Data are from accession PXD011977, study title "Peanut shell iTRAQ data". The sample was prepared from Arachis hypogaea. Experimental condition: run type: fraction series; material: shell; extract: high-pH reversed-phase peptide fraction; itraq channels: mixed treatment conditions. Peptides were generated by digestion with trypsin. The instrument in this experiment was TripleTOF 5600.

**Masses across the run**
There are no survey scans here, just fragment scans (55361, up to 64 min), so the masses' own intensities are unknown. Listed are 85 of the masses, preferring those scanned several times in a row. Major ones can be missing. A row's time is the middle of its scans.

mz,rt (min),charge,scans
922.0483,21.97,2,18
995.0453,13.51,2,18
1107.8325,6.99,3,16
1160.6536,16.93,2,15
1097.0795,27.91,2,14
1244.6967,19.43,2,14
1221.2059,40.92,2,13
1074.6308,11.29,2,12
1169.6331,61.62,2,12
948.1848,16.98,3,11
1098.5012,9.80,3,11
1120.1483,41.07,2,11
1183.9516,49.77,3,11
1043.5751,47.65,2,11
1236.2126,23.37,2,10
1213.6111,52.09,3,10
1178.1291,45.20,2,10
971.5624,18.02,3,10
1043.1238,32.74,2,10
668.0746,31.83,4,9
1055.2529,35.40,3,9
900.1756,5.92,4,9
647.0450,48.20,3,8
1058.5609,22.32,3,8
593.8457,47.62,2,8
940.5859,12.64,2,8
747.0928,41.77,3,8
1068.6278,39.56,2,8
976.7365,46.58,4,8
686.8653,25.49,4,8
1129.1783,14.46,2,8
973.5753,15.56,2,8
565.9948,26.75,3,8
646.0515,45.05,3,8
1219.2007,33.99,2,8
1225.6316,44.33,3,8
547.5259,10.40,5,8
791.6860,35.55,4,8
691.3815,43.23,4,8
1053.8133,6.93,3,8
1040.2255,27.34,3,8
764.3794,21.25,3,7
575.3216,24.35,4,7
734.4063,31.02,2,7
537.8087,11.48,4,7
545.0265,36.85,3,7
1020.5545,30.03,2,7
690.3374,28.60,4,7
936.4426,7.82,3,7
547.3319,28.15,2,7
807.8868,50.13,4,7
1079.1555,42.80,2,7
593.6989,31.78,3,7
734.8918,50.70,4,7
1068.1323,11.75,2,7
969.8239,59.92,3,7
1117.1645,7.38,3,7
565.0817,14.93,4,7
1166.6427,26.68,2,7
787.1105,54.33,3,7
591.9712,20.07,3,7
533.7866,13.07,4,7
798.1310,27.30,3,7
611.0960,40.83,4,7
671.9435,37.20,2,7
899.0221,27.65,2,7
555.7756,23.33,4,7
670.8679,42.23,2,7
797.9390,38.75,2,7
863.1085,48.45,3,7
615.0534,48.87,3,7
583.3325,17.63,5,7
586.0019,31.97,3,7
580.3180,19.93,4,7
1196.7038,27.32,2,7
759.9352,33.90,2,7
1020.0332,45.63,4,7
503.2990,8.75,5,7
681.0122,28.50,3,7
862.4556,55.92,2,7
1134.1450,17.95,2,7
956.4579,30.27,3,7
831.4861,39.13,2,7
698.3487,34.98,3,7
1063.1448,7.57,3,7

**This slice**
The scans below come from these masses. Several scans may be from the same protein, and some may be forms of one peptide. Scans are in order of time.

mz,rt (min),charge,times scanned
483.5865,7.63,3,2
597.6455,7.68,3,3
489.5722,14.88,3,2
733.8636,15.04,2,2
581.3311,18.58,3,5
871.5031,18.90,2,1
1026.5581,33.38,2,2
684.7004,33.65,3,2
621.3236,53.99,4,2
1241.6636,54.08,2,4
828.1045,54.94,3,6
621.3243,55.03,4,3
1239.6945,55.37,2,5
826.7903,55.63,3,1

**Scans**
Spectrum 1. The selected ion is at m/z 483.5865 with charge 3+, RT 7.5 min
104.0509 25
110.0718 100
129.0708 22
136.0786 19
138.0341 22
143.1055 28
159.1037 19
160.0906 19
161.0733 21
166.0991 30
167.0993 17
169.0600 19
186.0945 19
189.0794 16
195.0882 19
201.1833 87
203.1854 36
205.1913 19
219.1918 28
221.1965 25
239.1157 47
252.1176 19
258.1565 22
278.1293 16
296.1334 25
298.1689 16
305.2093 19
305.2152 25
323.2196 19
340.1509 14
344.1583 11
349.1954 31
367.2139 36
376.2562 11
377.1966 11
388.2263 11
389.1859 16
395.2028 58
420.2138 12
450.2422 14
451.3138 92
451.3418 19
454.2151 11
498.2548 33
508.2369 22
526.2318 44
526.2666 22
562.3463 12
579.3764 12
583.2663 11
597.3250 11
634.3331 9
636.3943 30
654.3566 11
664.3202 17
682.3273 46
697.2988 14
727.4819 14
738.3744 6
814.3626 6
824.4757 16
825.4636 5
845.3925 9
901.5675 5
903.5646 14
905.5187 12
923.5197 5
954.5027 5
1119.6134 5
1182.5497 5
Explained peaks:
y1+ 451.3138
y2+ 579.3764
y3+ 636.3943
y6+ 923.5197
b2+ 239.1157
b3+ 296.1334
b4+ 395.2028
b5+ 526.2318
b7+ 682.3273
y2-NH3+ 562.3463
y9-NH3++ 597.3250
b3-H2O+ 278.1293
b4-H2O+ 377.1966
b5-H2O+ 508.2369
b7-H2O+ 664.3202
int(TGVM) 389.1859
imm. M 104.0509
imm. H 110.0718
whole tag 305.2093
Proposed peptide: HTGVMVGMGQK[iTRAQ8plex] (very high, 99%)
Source protein: Actin (Ahy_A05g023586, A0A445D3V7)

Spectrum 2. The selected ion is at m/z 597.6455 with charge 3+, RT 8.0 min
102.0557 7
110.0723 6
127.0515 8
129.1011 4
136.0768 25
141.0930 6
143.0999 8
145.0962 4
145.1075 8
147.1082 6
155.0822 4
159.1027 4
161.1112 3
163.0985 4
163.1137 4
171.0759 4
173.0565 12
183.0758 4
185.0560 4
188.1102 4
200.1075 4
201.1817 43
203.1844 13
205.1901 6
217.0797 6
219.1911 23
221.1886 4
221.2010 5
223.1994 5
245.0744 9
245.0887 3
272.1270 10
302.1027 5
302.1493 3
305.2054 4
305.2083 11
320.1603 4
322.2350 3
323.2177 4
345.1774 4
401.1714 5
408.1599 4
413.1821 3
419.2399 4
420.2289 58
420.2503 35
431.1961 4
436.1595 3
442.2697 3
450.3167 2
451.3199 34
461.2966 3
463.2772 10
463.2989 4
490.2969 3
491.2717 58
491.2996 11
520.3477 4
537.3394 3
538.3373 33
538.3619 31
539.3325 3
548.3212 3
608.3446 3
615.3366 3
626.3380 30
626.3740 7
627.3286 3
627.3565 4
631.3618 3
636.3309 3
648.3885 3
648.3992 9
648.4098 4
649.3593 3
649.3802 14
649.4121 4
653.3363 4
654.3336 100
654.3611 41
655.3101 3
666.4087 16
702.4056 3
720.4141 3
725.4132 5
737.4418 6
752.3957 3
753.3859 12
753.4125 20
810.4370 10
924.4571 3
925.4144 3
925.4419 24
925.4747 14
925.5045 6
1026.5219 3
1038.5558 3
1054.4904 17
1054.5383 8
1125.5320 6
Explained peaks:
y1+ 451.3199
y3+ 666.4087
y4+ 737.4418
y7+ 1038.5558
b2+ 491.2717
b3+ 654.3336
b4+ 753.4125
b5+ 810.4370
b6+ 925.4419
b7+ 1054.4904
b8+ 1125.5320
y2-H2O+ 520.3477
y3-H2O+ 648.3992
y3-NH3+ 649.3802
y4-NH3+ 720.4141
b3-H2O+ 636.3309
a2+ 463.2772
a3+ 626.3380
a4+ 725.4132
int(YVG) 320.1603
imm. E 102.0557
imm. Y 136.0768
Proposed peptide: [iTRAQ8plex]-DAYVGDEAQSK[iTRAQ8plex] (very high, 99%)
Source protein: Actin (Ahy_A05g023586, A0A445D3V7)

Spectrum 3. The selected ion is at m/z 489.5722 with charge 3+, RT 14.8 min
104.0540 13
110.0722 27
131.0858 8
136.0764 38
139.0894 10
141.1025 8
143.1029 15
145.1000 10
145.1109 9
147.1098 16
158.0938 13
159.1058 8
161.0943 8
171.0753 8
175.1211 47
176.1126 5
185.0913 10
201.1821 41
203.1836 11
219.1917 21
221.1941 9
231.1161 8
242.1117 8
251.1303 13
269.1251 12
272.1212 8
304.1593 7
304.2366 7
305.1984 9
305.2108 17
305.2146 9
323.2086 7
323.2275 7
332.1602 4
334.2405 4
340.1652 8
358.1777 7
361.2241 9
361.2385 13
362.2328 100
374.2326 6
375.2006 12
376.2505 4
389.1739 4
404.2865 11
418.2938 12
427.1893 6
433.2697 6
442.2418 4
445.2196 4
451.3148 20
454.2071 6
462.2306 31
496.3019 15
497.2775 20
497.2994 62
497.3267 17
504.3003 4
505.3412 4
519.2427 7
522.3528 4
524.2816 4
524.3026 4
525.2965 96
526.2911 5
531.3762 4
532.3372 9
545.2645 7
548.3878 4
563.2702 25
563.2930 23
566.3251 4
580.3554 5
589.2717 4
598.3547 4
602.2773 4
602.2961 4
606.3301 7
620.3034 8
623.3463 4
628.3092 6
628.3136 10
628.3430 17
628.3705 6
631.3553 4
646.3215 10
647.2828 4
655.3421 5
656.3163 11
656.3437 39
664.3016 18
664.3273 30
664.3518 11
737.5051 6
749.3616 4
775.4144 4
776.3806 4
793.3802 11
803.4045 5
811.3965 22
Explained peaks:
y1+ 175.1211
y2+ 304.1593
y3+ 375.2006
y4+ 462.2306
y5+ 563.2702
y6+ 664.3273
y7+ 811.3965
b1+ 362.2328
b2+ 525.2965
b3+ 656.3437
b4+ 803.4045
y1-NH3+ 158.0938
y3-NH3+ 358.1777
y5-H2O+ 545.2645
y6-H2O+ 646.3215
y7-H2O+ 793.3802
a1+ 334.2405
a2+ 497.2994
a3+ 628.3430
a4+ 775.4144
imm. M 104.0540
imm. Y 136.0764
whole tag 305.2108
Proposed peptide: [iTRAQ8plex]-GYMFTTSAER (very high, 99%)
Source protein: a variant or close relative of Actin (Ahy_A05g023586, A0A445D3V7)

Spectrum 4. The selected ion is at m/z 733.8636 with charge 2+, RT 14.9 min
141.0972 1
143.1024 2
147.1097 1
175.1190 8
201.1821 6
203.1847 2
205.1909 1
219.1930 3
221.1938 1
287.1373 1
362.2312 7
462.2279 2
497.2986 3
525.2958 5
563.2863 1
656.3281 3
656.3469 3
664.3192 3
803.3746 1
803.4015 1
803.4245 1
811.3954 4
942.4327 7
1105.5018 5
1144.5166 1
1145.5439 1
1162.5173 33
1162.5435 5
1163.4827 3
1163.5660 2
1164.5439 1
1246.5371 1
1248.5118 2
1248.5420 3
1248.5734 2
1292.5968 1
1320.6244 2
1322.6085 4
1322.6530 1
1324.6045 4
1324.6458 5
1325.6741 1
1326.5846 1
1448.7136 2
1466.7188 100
Same neutral mass as scan 3, at another charge and at about the same time. The peaks in common include scan 3's b1+, b2+, b3+, b4+, y1+, y4+, y6+ and y7+.
Explained peaks:
y1+ 175.1190
y4+ 462.2279
y5+ 563.2863
y6+ 664.3192
y7+ 811.3954
y8+ 942.4327
y9+ 1105.5018
b1+ 362.2312
b2+ 525.2958
b3+ 656.3469
b4+ 803.4015
b8+ 1163.5660
b9+ 1292.5968
y2-NH3+ 287.1373
b8-H2O+ 1145.5439
a2+ 497.2986
prec+ 1466.7188
Proposed peptide: [iTRAQ8plex]-GYMFTTSAER (very high, 99%)
Source protein: a variant or close relative of Actin (Ahy_A05g023586, A0A445D3V7)

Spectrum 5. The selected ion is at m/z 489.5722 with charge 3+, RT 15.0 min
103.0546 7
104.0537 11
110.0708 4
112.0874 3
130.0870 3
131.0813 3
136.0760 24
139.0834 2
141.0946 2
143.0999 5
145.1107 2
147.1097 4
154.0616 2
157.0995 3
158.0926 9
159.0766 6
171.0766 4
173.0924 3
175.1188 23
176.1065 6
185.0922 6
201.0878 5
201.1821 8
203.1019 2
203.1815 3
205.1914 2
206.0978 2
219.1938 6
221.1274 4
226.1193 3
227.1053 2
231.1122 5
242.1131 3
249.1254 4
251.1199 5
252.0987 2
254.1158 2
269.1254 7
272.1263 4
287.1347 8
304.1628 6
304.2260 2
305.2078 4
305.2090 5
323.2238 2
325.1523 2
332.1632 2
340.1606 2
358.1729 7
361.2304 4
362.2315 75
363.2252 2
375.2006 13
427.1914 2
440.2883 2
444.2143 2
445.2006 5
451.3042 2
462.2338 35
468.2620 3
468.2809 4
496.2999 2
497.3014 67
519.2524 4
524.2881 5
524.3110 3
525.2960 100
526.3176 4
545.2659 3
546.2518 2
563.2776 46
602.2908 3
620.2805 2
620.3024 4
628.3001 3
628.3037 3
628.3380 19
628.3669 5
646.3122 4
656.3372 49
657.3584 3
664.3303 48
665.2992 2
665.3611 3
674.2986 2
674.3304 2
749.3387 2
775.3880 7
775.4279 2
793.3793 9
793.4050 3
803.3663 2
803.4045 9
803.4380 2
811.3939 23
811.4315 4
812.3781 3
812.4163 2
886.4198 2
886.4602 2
Same precursor as scan 3 and at about the same time. Recurring here: scan 3's b4+, y1+, y2+, y3+, y4+, y5+, y6+ and y7+.
Explained peaks:
y1+ 175.1188
y2+ 304.1628
y3+ 375.2006
y4+ 462.2338
y5+ 563.2776
y6+ 664.3303
y7+ 811.3939
b1+ 362.2315
b2+ 525.2960
b3+ 656.3372
b4+ 803.4045
y1-NH3+ 158.0926
y2-NH3+ 287.1347
y3-NH3+ 358.1729
y4-H2O+ 444.2143
y4-NH3+ 445.2006
y5-H2O+ 545.2659
y5-NH3+ 546.2518
y6-H2O+ 646.3122
y7-H2O+ 793.3793
a2+ 497.3014
a3+ 628.3380
int(SA-CO) 131.0813
int(SA) 159.0766
int(AE-CO) 173.0924
int(TT-H2O) 185.0922
int(AE) 201.0878
int(TT) 203.1019
int(FT-CO) 221.1274
int(FT-H2O) 231.1122
int(FT) 249.1254
imm. M 104.0537
imm. R-NH3 112.0874
imm. Y 136.0760
Proposed peptide: [iTRAQ8plex]-GYMFTTSAER (very high, 99%)
Source protein: a variant or close relative of Actin (Ahy_A05g023586, A0A445D3V7)

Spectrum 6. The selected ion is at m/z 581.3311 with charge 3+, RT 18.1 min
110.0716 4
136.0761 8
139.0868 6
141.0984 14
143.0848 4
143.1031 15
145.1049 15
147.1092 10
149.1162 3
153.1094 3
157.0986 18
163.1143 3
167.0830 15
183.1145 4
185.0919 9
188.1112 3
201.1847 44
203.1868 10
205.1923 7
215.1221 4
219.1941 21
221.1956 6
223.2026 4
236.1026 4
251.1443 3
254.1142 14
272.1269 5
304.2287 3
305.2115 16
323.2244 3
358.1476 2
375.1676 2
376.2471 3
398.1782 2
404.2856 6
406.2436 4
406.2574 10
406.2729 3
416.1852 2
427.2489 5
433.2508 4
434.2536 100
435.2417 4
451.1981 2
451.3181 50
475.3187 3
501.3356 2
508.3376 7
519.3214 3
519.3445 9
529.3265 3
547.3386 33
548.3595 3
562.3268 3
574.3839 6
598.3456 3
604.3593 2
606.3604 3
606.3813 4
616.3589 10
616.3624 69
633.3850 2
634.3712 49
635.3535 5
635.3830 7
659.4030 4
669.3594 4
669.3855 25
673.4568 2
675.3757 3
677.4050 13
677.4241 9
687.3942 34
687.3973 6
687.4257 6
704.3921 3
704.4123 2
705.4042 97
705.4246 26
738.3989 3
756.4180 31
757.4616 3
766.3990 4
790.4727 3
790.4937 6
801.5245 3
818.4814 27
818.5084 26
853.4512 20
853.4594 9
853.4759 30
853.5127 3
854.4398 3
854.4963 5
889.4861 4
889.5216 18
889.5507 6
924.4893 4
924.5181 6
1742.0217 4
Explained peaks:
y1+ 451.3181
y3+ 669.3855
y4+ 756.4180
y5+ 853.4759
y5++ 427.2489
y6+ 924.5181
y9++ 598.3456
b1+ 434.2536
b2+ 547.3386
b3+ 634.3712
b4+ 705.4042
b5+ 818.4814
b6+ 889.5216
y4-H2O+ 738.3989
b2-H2O+ 529.3265
b3-H2O+ 616.3624
b4-H2O+ 687.3973
a1+ 406.2574
a2+ 519.3445
a3+ 606.3813
a5+ 790.4937
int(PS-CO) 157.0986
int(PS-H2O) 167.0830
int(PS) 185.0919
whole tag 305.2115
Proposed peptide: [iTRAQ8plex]-EISALAPSSMK[iTRAQ8plex] (very high, 99%)
Source protein: Actin (Ahy_A05g023586, A0A445D3V7)

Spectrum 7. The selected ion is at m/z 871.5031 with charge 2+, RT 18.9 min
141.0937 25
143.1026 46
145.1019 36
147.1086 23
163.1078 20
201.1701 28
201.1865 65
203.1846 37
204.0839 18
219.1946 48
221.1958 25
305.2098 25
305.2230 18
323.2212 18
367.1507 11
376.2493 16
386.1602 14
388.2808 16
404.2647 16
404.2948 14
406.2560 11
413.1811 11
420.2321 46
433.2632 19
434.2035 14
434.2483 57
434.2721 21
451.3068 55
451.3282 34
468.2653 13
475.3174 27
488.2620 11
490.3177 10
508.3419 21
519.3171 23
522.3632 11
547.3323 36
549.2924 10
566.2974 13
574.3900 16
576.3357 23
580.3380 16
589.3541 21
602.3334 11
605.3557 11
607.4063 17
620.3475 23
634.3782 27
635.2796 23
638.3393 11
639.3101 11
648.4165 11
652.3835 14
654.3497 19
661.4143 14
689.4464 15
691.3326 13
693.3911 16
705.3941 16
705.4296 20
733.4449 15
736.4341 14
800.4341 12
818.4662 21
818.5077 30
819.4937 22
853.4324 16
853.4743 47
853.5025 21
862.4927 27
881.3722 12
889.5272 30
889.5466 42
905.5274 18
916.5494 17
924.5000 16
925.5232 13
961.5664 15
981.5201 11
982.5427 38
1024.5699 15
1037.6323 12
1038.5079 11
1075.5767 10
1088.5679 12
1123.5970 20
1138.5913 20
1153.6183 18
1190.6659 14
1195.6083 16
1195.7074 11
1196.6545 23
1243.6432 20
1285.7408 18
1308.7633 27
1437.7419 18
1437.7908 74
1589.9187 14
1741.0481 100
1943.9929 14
The same neutral mass as scan 6, in a different charge state. Recurring here: scan 6's b1+, b2+, b3+, b6+, y5+ and y6+.
Explained peaks:
y5+ 853.4743
y6+ 924.5000
y10+ 1308.7633
b1+ 434.2483
b2+ 547.3323
b3+ 634.3782
b5+ 818.5077
b6+ 889.5272
a1+ 406.2560
prec-H2O++ 862.4927
whole tag 305.2098
Proposed peptide: [iTRAQ8plex]-EISALAPSSMK[iTRAQ8plex] (high, 90%)
Source protein: Actin (Ahy_A05g023586, A0A445D3V7)

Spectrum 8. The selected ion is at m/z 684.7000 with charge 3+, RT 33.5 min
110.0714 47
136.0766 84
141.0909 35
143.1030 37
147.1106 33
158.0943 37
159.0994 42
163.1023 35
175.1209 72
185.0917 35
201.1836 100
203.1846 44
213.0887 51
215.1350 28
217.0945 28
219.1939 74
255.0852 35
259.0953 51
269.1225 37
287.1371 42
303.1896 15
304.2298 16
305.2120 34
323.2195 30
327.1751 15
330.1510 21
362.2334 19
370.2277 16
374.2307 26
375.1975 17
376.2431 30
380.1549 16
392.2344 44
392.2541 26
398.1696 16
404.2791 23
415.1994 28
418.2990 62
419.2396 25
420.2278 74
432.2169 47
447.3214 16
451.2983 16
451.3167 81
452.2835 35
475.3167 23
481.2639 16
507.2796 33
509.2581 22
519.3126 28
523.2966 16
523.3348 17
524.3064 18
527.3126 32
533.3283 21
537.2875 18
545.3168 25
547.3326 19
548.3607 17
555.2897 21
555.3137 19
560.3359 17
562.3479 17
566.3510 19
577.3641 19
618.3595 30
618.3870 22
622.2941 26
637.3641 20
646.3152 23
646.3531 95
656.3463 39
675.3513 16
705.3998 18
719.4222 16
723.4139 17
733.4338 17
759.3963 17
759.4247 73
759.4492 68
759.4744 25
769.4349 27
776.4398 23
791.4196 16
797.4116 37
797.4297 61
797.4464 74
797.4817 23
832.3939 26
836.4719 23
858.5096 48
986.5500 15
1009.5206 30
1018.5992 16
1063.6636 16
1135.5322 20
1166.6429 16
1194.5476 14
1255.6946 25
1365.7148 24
Explained peaks:
y1+ 175.1209
y3+ 375.1975
y4+ 432.2169
y6+ 646.3531
y7+ 759.4247
y8+ 858.5096
y9+ 986.5500
b2+ 555.3137
b4+ 797.4297
b6+ 1009.5206
y1-NH3+ 158.0943
y2-NH3+ 287.1371
y4-NH3+ 415.1994
b2-H2O+ 537.2875
a2+ 527.3126
a3+ 656.3463
a4+ 769.4349
int(PDGQ) 398.1696
imm. Y 136.0766
whole tag 305.2120
Proposed peptide: [iTRAQ8plex]-SYELPDGQVITIGAER (very high, 99%)
Source protein: Actin (Ahy_A05g023586, A0A445D3V7)

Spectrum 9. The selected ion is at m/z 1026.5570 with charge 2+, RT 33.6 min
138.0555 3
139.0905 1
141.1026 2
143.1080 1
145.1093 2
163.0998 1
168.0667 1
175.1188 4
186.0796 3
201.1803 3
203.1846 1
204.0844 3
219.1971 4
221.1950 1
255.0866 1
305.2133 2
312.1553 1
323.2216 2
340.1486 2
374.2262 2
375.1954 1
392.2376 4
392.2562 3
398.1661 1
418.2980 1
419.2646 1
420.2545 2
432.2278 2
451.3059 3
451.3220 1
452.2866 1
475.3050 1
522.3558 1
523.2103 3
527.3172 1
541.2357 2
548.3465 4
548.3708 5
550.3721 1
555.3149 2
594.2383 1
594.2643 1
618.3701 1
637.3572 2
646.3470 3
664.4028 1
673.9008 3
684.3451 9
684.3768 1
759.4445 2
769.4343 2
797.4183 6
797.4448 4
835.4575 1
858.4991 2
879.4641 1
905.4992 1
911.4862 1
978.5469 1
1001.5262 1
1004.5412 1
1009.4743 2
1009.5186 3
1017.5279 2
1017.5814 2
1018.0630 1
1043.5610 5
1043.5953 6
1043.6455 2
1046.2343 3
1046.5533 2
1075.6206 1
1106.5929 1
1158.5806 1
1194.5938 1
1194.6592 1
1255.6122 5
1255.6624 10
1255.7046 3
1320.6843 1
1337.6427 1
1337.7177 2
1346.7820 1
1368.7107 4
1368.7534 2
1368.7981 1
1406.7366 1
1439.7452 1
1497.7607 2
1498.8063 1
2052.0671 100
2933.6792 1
Same neutral mass as scan 8, in a different charge state and at about the same time. Recurring here: scan 8's b2+, b4+, b6+, y1+, y3+, y4+, y6+ and y8+.
Explained peaks:
y1+ 175.1188
y3+ 375.1954
y4+ 432.2278
y6+ 646.3470
y7+ 759.4445
y8+ 858.4991
y10+ 1043.5953
y12+ 1255.6624
y13+ 1368.7534
b1+ 392.2376
b2+ 555.3149
b3+ 684.3451
b4+ 797.4448
b6+ 1009.5186
b8+ 1194.5938
b10+ 1406.7366
a2+ 527.3172
a4+ 769.4343
prec-H2O++ 1017.5279
whole tag 305.2133
Proposed peptide: [iTRAQ8plex]-SYELPDGQVITIGAER (very high, 99%)
Source protein: Actin (Ahy_A05g023586, A0A445D3V7)

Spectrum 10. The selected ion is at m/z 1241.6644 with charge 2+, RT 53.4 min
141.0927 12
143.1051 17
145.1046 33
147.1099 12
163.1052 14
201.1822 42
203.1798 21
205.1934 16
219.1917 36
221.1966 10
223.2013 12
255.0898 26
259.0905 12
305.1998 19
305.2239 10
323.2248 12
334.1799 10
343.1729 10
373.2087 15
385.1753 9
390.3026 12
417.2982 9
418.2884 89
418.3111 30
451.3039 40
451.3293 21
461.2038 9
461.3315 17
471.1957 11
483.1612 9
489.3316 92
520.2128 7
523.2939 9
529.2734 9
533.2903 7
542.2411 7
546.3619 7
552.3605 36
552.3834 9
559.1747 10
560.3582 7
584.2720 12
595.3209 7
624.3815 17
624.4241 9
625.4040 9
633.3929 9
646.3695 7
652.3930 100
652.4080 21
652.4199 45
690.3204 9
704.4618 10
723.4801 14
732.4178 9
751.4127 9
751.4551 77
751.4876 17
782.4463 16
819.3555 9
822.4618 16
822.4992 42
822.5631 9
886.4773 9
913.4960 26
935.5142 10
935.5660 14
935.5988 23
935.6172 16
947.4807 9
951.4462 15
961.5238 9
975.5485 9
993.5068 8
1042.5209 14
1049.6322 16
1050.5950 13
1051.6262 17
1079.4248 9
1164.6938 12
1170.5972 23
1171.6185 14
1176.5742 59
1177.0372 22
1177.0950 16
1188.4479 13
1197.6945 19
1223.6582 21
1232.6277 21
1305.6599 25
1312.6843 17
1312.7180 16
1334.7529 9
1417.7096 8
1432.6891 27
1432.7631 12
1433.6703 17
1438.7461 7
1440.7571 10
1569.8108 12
Explained peaks:
y2+ 552.3605
y4+ 782.4463
y5+ 913.4960
y6+ 1042.5209
y7+ 1170.5972
y9+ 1432.6891
b1+ 418.2884
b2+ 489.3316
b3+ 652.3930
b4+ 751.4551
b5+ 822.4992
b6+ 935.5988
b7+ 1050.5950
b8+ 1197.6945
b9+ 1312.7180
b10+ 1440.7571
b11+ 1569.8108
a1+ 390.3026
a2+ 461.3315
prec-H2O++ 1232.6277
Proposed peptide: [iTRAQ8plex]-LAYVALDFDQEMETTK[iTRAQ8plex] (very high, 99%)
Source protein: a variant or close relative of Actin (Ahy_A05g023586, A0A445D3V7)

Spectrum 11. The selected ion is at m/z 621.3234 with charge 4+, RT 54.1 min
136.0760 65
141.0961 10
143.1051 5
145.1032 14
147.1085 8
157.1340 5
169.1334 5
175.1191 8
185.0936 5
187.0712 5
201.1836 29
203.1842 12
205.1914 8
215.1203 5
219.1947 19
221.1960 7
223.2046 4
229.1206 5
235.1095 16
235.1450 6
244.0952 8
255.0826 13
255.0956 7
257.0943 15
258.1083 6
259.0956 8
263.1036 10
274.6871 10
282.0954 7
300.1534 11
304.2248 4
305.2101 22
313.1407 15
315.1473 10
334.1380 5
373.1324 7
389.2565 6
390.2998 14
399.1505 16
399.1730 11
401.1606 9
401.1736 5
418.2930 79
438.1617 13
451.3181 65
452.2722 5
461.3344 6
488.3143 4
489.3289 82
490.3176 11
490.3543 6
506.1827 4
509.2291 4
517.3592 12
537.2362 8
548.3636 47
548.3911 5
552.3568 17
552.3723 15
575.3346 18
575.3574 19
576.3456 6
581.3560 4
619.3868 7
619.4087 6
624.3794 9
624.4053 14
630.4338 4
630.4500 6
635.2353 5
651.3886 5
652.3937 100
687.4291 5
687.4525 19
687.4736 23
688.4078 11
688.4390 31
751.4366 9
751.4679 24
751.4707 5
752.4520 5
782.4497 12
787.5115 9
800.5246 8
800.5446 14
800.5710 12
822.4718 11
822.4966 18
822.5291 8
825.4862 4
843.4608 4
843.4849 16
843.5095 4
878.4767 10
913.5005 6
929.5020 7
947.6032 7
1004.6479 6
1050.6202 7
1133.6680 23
Same neutral mass as scan 10, at another charge. Recurring here: that scan's b1+, b2+, b3+, b4+, b5+, y2+, y4+ and y5+.
Explained peaks:
y1+ 451.3181
y2+ 552.3723
y4+ 782.4497
y5+ 913.5005
b1+ 418.2930
b2+ 489.3289
b3+ 652.3937
b4+ 751.4679
b5+ 822.4966
b7+ 1050.6202
a1+ 390.2998
a2+ 461.3344
a3+ 624.4053
int(ALD) 300.1534
int(DQE) 373.1324
imm. Y 136.0760
whole tag 305.2101
Proposed peptide: [iTRAQ8plex]-LAYVALDFDQEMETTK[iTRAQ8plex] (very high, 99%)
Source protein: a variant or close relative of Actin (Ahy_A05g023586, A0A445D3V7)

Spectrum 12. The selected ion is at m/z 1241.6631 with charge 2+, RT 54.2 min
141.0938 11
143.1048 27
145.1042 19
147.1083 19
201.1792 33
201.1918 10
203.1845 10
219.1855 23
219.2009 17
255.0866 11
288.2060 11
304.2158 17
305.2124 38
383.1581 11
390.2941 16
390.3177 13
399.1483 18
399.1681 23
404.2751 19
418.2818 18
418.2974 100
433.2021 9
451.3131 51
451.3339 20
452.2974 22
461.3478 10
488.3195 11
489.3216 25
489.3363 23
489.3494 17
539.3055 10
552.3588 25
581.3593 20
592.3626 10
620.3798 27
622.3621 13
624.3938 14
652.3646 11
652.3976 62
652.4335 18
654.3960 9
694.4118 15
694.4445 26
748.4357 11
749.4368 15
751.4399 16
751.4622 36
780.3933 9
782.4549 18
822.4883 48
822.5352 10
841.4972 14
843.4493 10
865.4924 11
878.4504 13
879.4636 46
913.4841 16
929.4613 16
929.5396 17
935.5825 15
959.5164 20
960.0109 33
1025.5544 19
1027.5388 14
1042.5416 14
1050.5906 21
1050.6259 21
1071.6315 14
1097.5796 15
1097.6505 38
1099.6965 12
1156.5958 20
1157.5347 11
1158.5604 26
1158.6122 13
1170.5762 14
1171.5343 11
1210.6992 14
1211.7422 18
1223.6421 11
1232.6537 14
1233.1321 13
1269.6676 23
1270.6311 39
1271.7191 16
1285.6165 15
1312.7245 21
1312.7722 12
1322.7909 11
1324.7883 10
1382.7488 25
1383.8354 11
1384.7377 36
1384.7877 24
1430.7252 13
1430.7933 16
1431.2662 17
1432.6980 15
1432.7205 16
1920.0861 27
The same precursor as scan 10. Recurring here: scan 10's b6+, b9+, y2+, y4+, y5+, y6+, y7+ and y9+.
Explained peaks:
y1+ 451.3131
y2+ 552.3588
y4+ 782.4549
y5+ 913.4841
y6+ 1042.5416
y7+ 1170.5762
y8+ 1285.6165
y9+ 1432.6980
b1+ 418.2974
b2+ 489.3363
b3+ 652.3976
b4+ 751.4622
b5+ 822.4883
b6+ 935.5825
b7+ 1050.6259
b9+ 1312.7245
a1+ 390.2941
a2+ 461.3478
a3+ 624.3938
prec-H2O++ 1232.6537
prec-NH3++ 1233.1321
whole tag 305.2124
Proposed peptide: [iTRAQ8plex]-LAYVALDFDQEMETTK[iTRAQ8plex] (very high, 99%)
Source protein: a variant or close relative of Actin (Ahy_A05g023586, A0A445D3V7)

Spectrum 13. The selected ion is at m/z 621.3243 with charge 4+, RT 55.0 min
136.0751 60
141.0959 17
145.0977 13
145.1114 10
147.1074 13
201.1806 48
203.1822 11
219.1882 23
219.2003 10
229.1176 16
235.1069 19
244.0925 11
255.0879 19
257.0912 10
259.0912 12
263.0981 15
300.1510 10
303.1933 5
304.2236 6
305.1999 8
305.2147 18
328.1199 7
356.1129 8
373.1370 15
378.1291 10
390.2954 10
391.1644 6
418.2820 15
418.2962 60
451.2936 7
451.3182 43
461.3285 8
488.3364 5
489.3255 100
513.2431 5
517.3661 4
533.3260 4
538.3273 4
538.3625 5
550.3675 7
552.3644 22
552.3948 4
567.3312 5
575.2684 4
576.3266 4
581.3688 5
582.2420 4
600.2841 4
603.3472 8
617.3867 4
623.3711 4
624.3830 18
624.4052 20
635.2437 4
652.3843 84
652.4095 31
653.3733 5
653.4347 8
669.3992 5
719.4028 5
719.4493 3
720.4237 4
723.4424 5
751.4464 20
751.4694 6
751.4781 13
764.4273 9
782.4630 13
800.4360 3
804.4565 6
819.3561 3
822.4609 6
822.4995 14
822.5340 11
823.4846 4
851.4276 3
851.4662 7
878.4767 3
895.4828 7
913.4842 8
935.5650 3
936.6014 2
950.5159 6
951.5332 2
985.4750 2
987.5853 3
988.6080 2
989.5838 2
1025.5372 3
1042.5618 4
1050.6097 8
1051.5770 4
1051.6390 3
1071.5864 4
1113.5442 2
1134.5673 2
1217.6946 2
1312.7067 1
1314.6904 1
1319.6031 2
The same precursor as scan 11. Recurring here: scan 11's b2+, b4+, b5+, b7+, y1+, y2+, y4+ and y5+.
Explained peaks:
y1+ 451.3182
y2+ 552.3644
y4+ 782.4630
y5+ 913.4842
b1+ 418.2962
b2+ 489.3255
b4+ 751.4694
b5+ 822.4995
b7+ 1050.6097
b9+ 1312.7067
y5-H2O+ 895.4828
a1+ 390.2954
a3+ 624.4052
int(DQE) 373.1370
int(DFD) 378.1291
imm. Y 136.0751
whole tag 305.2147
Proposed peptide: [iTRAQ8plex]-LAYVALDFDQEMETTK[iTRAQ8plex] (very high, 99%)
Source protein: a variant or close relative of Actin (Ahy_A05g023586, A0A445D3V7)

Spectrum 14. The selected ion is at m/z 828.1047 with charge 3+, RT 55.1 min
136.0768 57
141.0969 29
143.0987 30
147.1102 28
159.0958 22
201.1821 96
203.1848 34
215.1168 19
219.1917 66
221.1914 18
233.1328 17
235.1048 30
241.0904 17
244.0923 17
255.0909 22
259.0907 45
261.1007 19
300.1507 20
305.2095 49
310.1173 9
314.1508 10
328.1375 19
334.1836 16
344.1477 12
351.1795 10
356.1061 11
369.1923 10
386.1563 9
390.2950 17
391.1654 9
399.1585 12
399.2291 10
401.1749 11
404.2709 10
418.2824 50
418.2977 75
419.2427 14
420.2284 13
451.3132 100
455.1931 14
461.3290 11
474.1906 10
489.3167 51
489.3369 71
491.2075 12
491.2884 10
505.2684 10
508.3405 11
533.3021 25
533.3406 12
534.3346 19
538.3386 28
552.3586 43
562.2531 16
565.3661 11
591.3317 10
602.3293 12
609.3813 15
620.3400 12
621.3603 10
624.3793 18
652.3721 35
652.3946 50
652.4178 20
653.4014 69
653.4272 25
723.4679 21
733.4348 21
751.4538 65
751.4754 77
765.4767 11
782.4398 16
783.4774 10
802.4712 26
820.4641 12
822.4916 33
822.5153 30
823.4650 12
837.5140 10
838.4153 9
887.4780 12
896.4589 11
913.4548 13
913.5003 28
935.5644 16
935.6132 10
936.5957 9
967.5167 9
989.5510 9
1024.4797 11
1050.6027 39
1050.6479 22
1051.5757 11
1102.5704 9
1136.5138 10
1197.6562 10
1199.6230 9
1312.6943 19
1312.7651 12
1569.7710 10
Same neutral mass as scan 12, in a different charge state. Shared peaks include scan 12's b4+, b5+, b6+, b7+, y1+, y2+, y4+ and y5+.
Explained peaks:
y1+ 451.3132
y2+ 552.3586
y3+ 653.4014
y4+ 782.4398
y5+ 913.5003
b1+ 418.2977
b2+ 489.3369
b3+ 652.3946
b4+ 751.4754
b5+ 822.4916
b6+ 935.5644
b7+ 1050.6027
b8+ 1197.6562
b9+ 1312.6943
b11+ 1569.7710
y5-NH3+ 896.4589
y15-NH3++ 1024.4797
b4-H2O+ 733.4348
a1+ 390.2950
a2+ 461.3290
a4+ 723.4679
int(ALD) 300.1507
int(LDFD) 491.2075
imm. Y 136.0768
whole tag 305.2095
Proposed peptide: [iTRAQ8plex]-LAYVALDFDQEMETTK[iTRAQ8plex] (very high, 99%)
Source protein: a variant or close relative of Actin (Ahy_A05g023586, A0A445D3V7)

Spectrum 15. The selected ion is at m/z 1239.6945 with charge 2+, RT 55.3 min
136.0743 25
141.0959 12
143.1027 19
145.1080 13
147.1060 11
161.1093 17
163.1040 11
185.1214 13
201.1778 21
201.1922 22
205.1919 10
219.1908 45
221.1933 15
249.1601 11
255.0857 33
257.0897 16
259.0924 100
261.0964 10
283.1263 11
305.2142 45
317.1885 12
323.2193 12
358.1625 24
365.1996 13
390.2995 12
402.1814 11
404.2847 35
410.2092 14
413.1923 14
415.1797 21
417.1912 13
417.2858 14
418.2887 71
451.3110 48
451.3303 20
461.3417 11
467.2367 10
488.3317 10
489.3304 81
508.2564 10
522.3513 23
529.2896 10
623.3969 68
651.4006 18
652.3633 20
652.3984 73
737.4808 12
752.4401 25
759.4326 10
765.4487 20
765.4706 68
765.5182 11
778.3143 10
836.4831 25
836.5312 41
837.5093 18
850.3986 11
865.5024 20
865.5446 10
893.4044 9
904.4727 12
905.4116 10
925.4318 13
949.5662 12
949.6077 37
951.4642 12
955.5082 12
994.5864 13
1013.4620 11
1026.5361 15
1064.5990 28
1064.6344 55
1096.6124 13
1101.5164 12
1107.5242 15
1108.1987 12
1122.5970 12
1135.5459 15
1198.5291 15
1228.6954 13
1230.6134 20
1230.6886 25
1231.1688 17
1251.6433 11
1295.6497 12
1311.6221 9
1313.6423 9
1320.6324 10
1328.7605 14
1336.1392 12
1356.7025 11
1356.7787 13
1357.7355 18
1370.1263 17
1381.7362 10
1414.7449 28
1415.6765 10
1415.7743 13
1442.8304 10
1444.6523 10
Explained peaks:
y1+ 451.3110
y2+ 522.3513
y3+ 623.3969
y4+ 752.4401
y5+ 865.5446
y6+ 994.5864
y9+ 1414.7449
b1+ 418.2887
b2+ 489.3304
b3+ 652.3984
b4+ 765.4706
b5+ 836.5312
b6+ 949.6077
b7+ 1064.6344
a1+ 390.2995
a2+ 461.3417
a4+ 737.4808
prec-H2O++ 1230.6886
prec-NH3++ 1231.1688
imm. Y 136.0743
whole tag 305.2142
Proposed peptide: [iTRAQ8plex]-LAYIALDYEQELETAK[iTRAQ8plex] (very high, 99%)
Source protein: Actin (Ahy_A05g023586, A0A445D3V7)

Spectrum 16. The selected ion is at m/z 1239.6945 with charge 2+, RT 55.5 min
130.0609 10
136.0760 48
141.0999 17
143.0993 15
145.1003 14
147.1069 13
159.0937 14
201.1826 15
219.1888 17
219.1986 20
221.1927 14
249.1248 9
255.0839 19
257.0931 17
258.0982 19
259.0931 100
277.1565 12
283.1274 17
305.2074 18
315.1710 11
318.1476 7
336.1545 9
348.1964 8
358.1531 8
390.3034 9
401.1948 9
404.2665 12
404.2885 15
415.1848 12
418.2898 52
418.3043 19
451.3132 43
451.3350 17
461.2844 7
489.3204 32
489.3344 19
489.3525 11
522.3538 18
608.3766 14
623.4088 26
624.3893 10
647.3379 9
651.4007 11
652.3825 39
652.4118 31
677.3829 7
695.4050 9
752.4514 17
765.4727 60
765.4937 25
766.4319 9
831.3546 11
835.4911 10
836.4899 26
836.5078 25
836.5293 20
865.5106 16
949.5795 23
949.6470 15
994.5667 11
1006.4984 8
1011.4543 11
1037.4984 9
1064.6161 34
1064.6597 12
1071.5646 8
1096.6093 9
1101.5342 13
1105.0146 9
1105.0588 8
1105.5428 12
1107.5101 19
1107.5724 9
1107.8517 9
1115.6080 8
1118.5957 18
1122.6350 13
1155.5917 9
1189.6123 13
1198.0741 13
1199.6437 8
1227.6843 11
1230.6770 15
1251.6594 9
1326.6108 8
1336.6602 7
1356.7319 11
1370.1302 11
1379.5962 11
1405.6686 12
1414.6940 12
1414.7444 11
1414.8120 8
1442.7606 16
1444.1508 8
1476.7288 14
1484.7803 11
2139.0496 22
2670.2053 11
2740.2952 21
The same precursor as scan 15 and at about the same time. Recurring here: scan 15's b4+, b7+, y1+, y2+, y3+, y4+, y6+ and y9+.
Explained peaks:
y1+ 451.3132
y2+ 522.3538
y3+ 623.4088
y4+ 752.4514
y5+ 865.5106
y6+ 994.5667
y7+ 1122.6350
y8+ 1251.6594
y9+ 1414.7444
b1+ 418.2898
b2+ 489.3344
b3+ 652.3825
b4+ 765.4727
b5+ 836.5078
b6+ 949.5795
b7+ 1064.6161
b8+ 1227.6843
b9+ 1356.7319
b10+ 1484.7803
a1+ 390.3034
a3+ 624.3893
prec-H2O++ 1230.6770
imm. Y 136.0760
Proposed peptide: [iTRAQ8plex]-LAYIALDYEQELETAK[iTRAQ8plex] (very high, 99%)
Source protein: Actin (Ahy_A05g023586, A0A445D3V7)

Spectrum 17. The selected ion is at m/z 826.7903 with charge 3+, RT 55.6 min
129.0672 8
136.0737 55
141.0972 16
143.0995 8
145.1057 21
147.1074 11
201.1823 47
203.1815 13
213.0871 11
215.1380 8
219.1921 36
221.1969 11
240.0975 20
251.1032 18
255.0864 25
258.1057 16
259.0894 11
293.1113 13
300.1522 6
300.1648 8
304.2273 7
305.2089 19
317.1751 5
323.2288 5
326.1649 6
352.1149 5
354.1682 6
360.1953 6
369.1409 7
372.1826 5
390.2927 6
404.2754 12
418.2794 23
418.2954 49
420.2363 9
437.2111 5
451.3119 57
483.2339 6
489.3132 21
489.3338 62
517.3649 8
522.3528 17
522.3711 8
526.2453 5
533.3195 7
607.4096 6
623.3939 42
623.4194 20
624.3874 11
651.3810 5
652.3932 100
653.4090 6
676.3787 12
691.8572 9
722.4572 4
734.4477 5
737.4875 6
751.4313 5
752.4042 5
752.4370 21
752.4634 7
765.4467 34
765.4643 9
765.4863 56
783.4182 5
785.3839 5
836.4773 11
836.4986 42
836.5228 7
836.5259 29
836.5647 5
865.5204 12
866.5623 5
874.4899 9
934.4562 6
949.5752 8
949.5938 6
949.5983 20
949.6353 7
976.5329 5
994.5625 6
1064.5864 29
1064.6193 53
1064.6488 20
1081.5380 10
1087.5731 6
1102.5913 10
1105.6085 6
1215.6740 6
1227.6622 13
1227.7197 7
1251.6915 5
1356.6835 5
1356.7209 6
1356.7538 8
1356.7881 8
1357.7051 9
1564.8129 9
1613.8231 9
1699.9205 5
The same neutral mass as scan 15, in a different charge state and at about the same time. The peaks in common include that scan's b4+, b5+, b6+, b7+, y1+, y2+, y3+ and y4+.
Explained peaks:
y1+ 451.3119
y2+ 522.3528
y3+ 623.3939
y4+ 752.4370
y5+ 865.5204
y6+ 994.5625
y8+ 1251.6915
b1+ 418.2954
b2+ 489.3338
b3+ 652.3932
b4+ 765.4863
b5+ 836.5228
b6+ 949.5983
b7+ 1064.6193
b8+ 1227.6622
b9+ 1356.7209
b11+ 1613.8231
y4-H2O+ 734.4477
y7-NH3+ 1105.6085
a1+ 390.2927
a3+ 624.3874
int(ALD) 300.1522
imm. Y 136.0737
whole tag 305.2089
Proposed peptide: [iTRAQ8plex]-LAYIALDYEQELETAK[iTRAQ8plex] (very high, 99%)
Source protein: Actin (Ahy_A05g023586, A0A445D3V7)

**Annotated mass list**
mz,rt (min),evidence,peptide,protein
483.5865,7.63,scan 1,HTGVMVGMGQK[iTRAQ8plex],Actin (A0A445D3V7)
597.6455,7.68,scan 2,[iTRAQ8plex]-DAYVGDEAQSK[iTRAQ8plex],Actin (A0A445D3V7)
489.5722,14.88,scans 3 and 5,[iTRAQ8plex]-GYMFTTSAER,a variant or close relative of Actin (A0A445D3V7)
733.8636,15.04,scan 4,[iTRAQ8plex]-GYMFTTSAER,a variant or close relative of Actin (A0A445D3V7)
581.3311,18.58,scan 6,[iTRAQ8plex]-EISALAPSSMK[iTRAQ8plex],Actin (A0A445D3V7)
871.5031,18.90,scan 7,[iTRAQ8plex]-EISALAPSSMK[iTRAQ8plex],Actin (A0A445D3V7)
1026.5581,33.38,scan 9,[iTRAQ8plex]-SYELPDGQVITIGAER,Actin (A0A445D3V7)
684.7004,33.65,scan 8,[iTRAQ8plex]-SYELPDGQVITIGAER,Actin (A0A445D3V7)
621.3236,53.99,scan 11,[iTRAQ8plex]-LAYVALDFDQEMETTK[iTRAQ8plex],a variant or close relative of Actin (A0A445D3V7)
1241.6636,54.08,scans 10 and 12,[iTRAQ8plex]-LAYVALDFDQEMETTK[iTRAQ8plex],a variant or close relative of Actin (A0A445D3V7)
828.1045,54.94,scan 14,[iTRAQ8plex]-LAYVALDFDQEMETTK[iTRAQ8plex],a variant or close relative of Actin (A0A445D3V7)
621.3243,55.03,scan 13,[iTRAQ8plex]-LAYVALDFDQEMETTK[iTRAQ8plex],a variant or close relative of Actin (A0A445D3V7)
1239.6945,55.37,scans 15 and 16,[iTRAQ8plex]-LAYIALDYEQELETAK[iTRAQ8plex],Actin (A0A445D3V7)
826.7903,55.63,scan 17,[iTRAQ8plex]-LAYIALDYEQELETAK[iTRAQ8plex],Actin (A0A445D3V7)

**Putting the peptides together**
- Scans 1, 2, 3, 4, 5, 6, 7, 8, 9, 10, 11, 12, 13, 14, 15, 16 and 17: 7 peptides of Actin (Ahy_A05g023586, A0A445D3V7) or of its close relatives.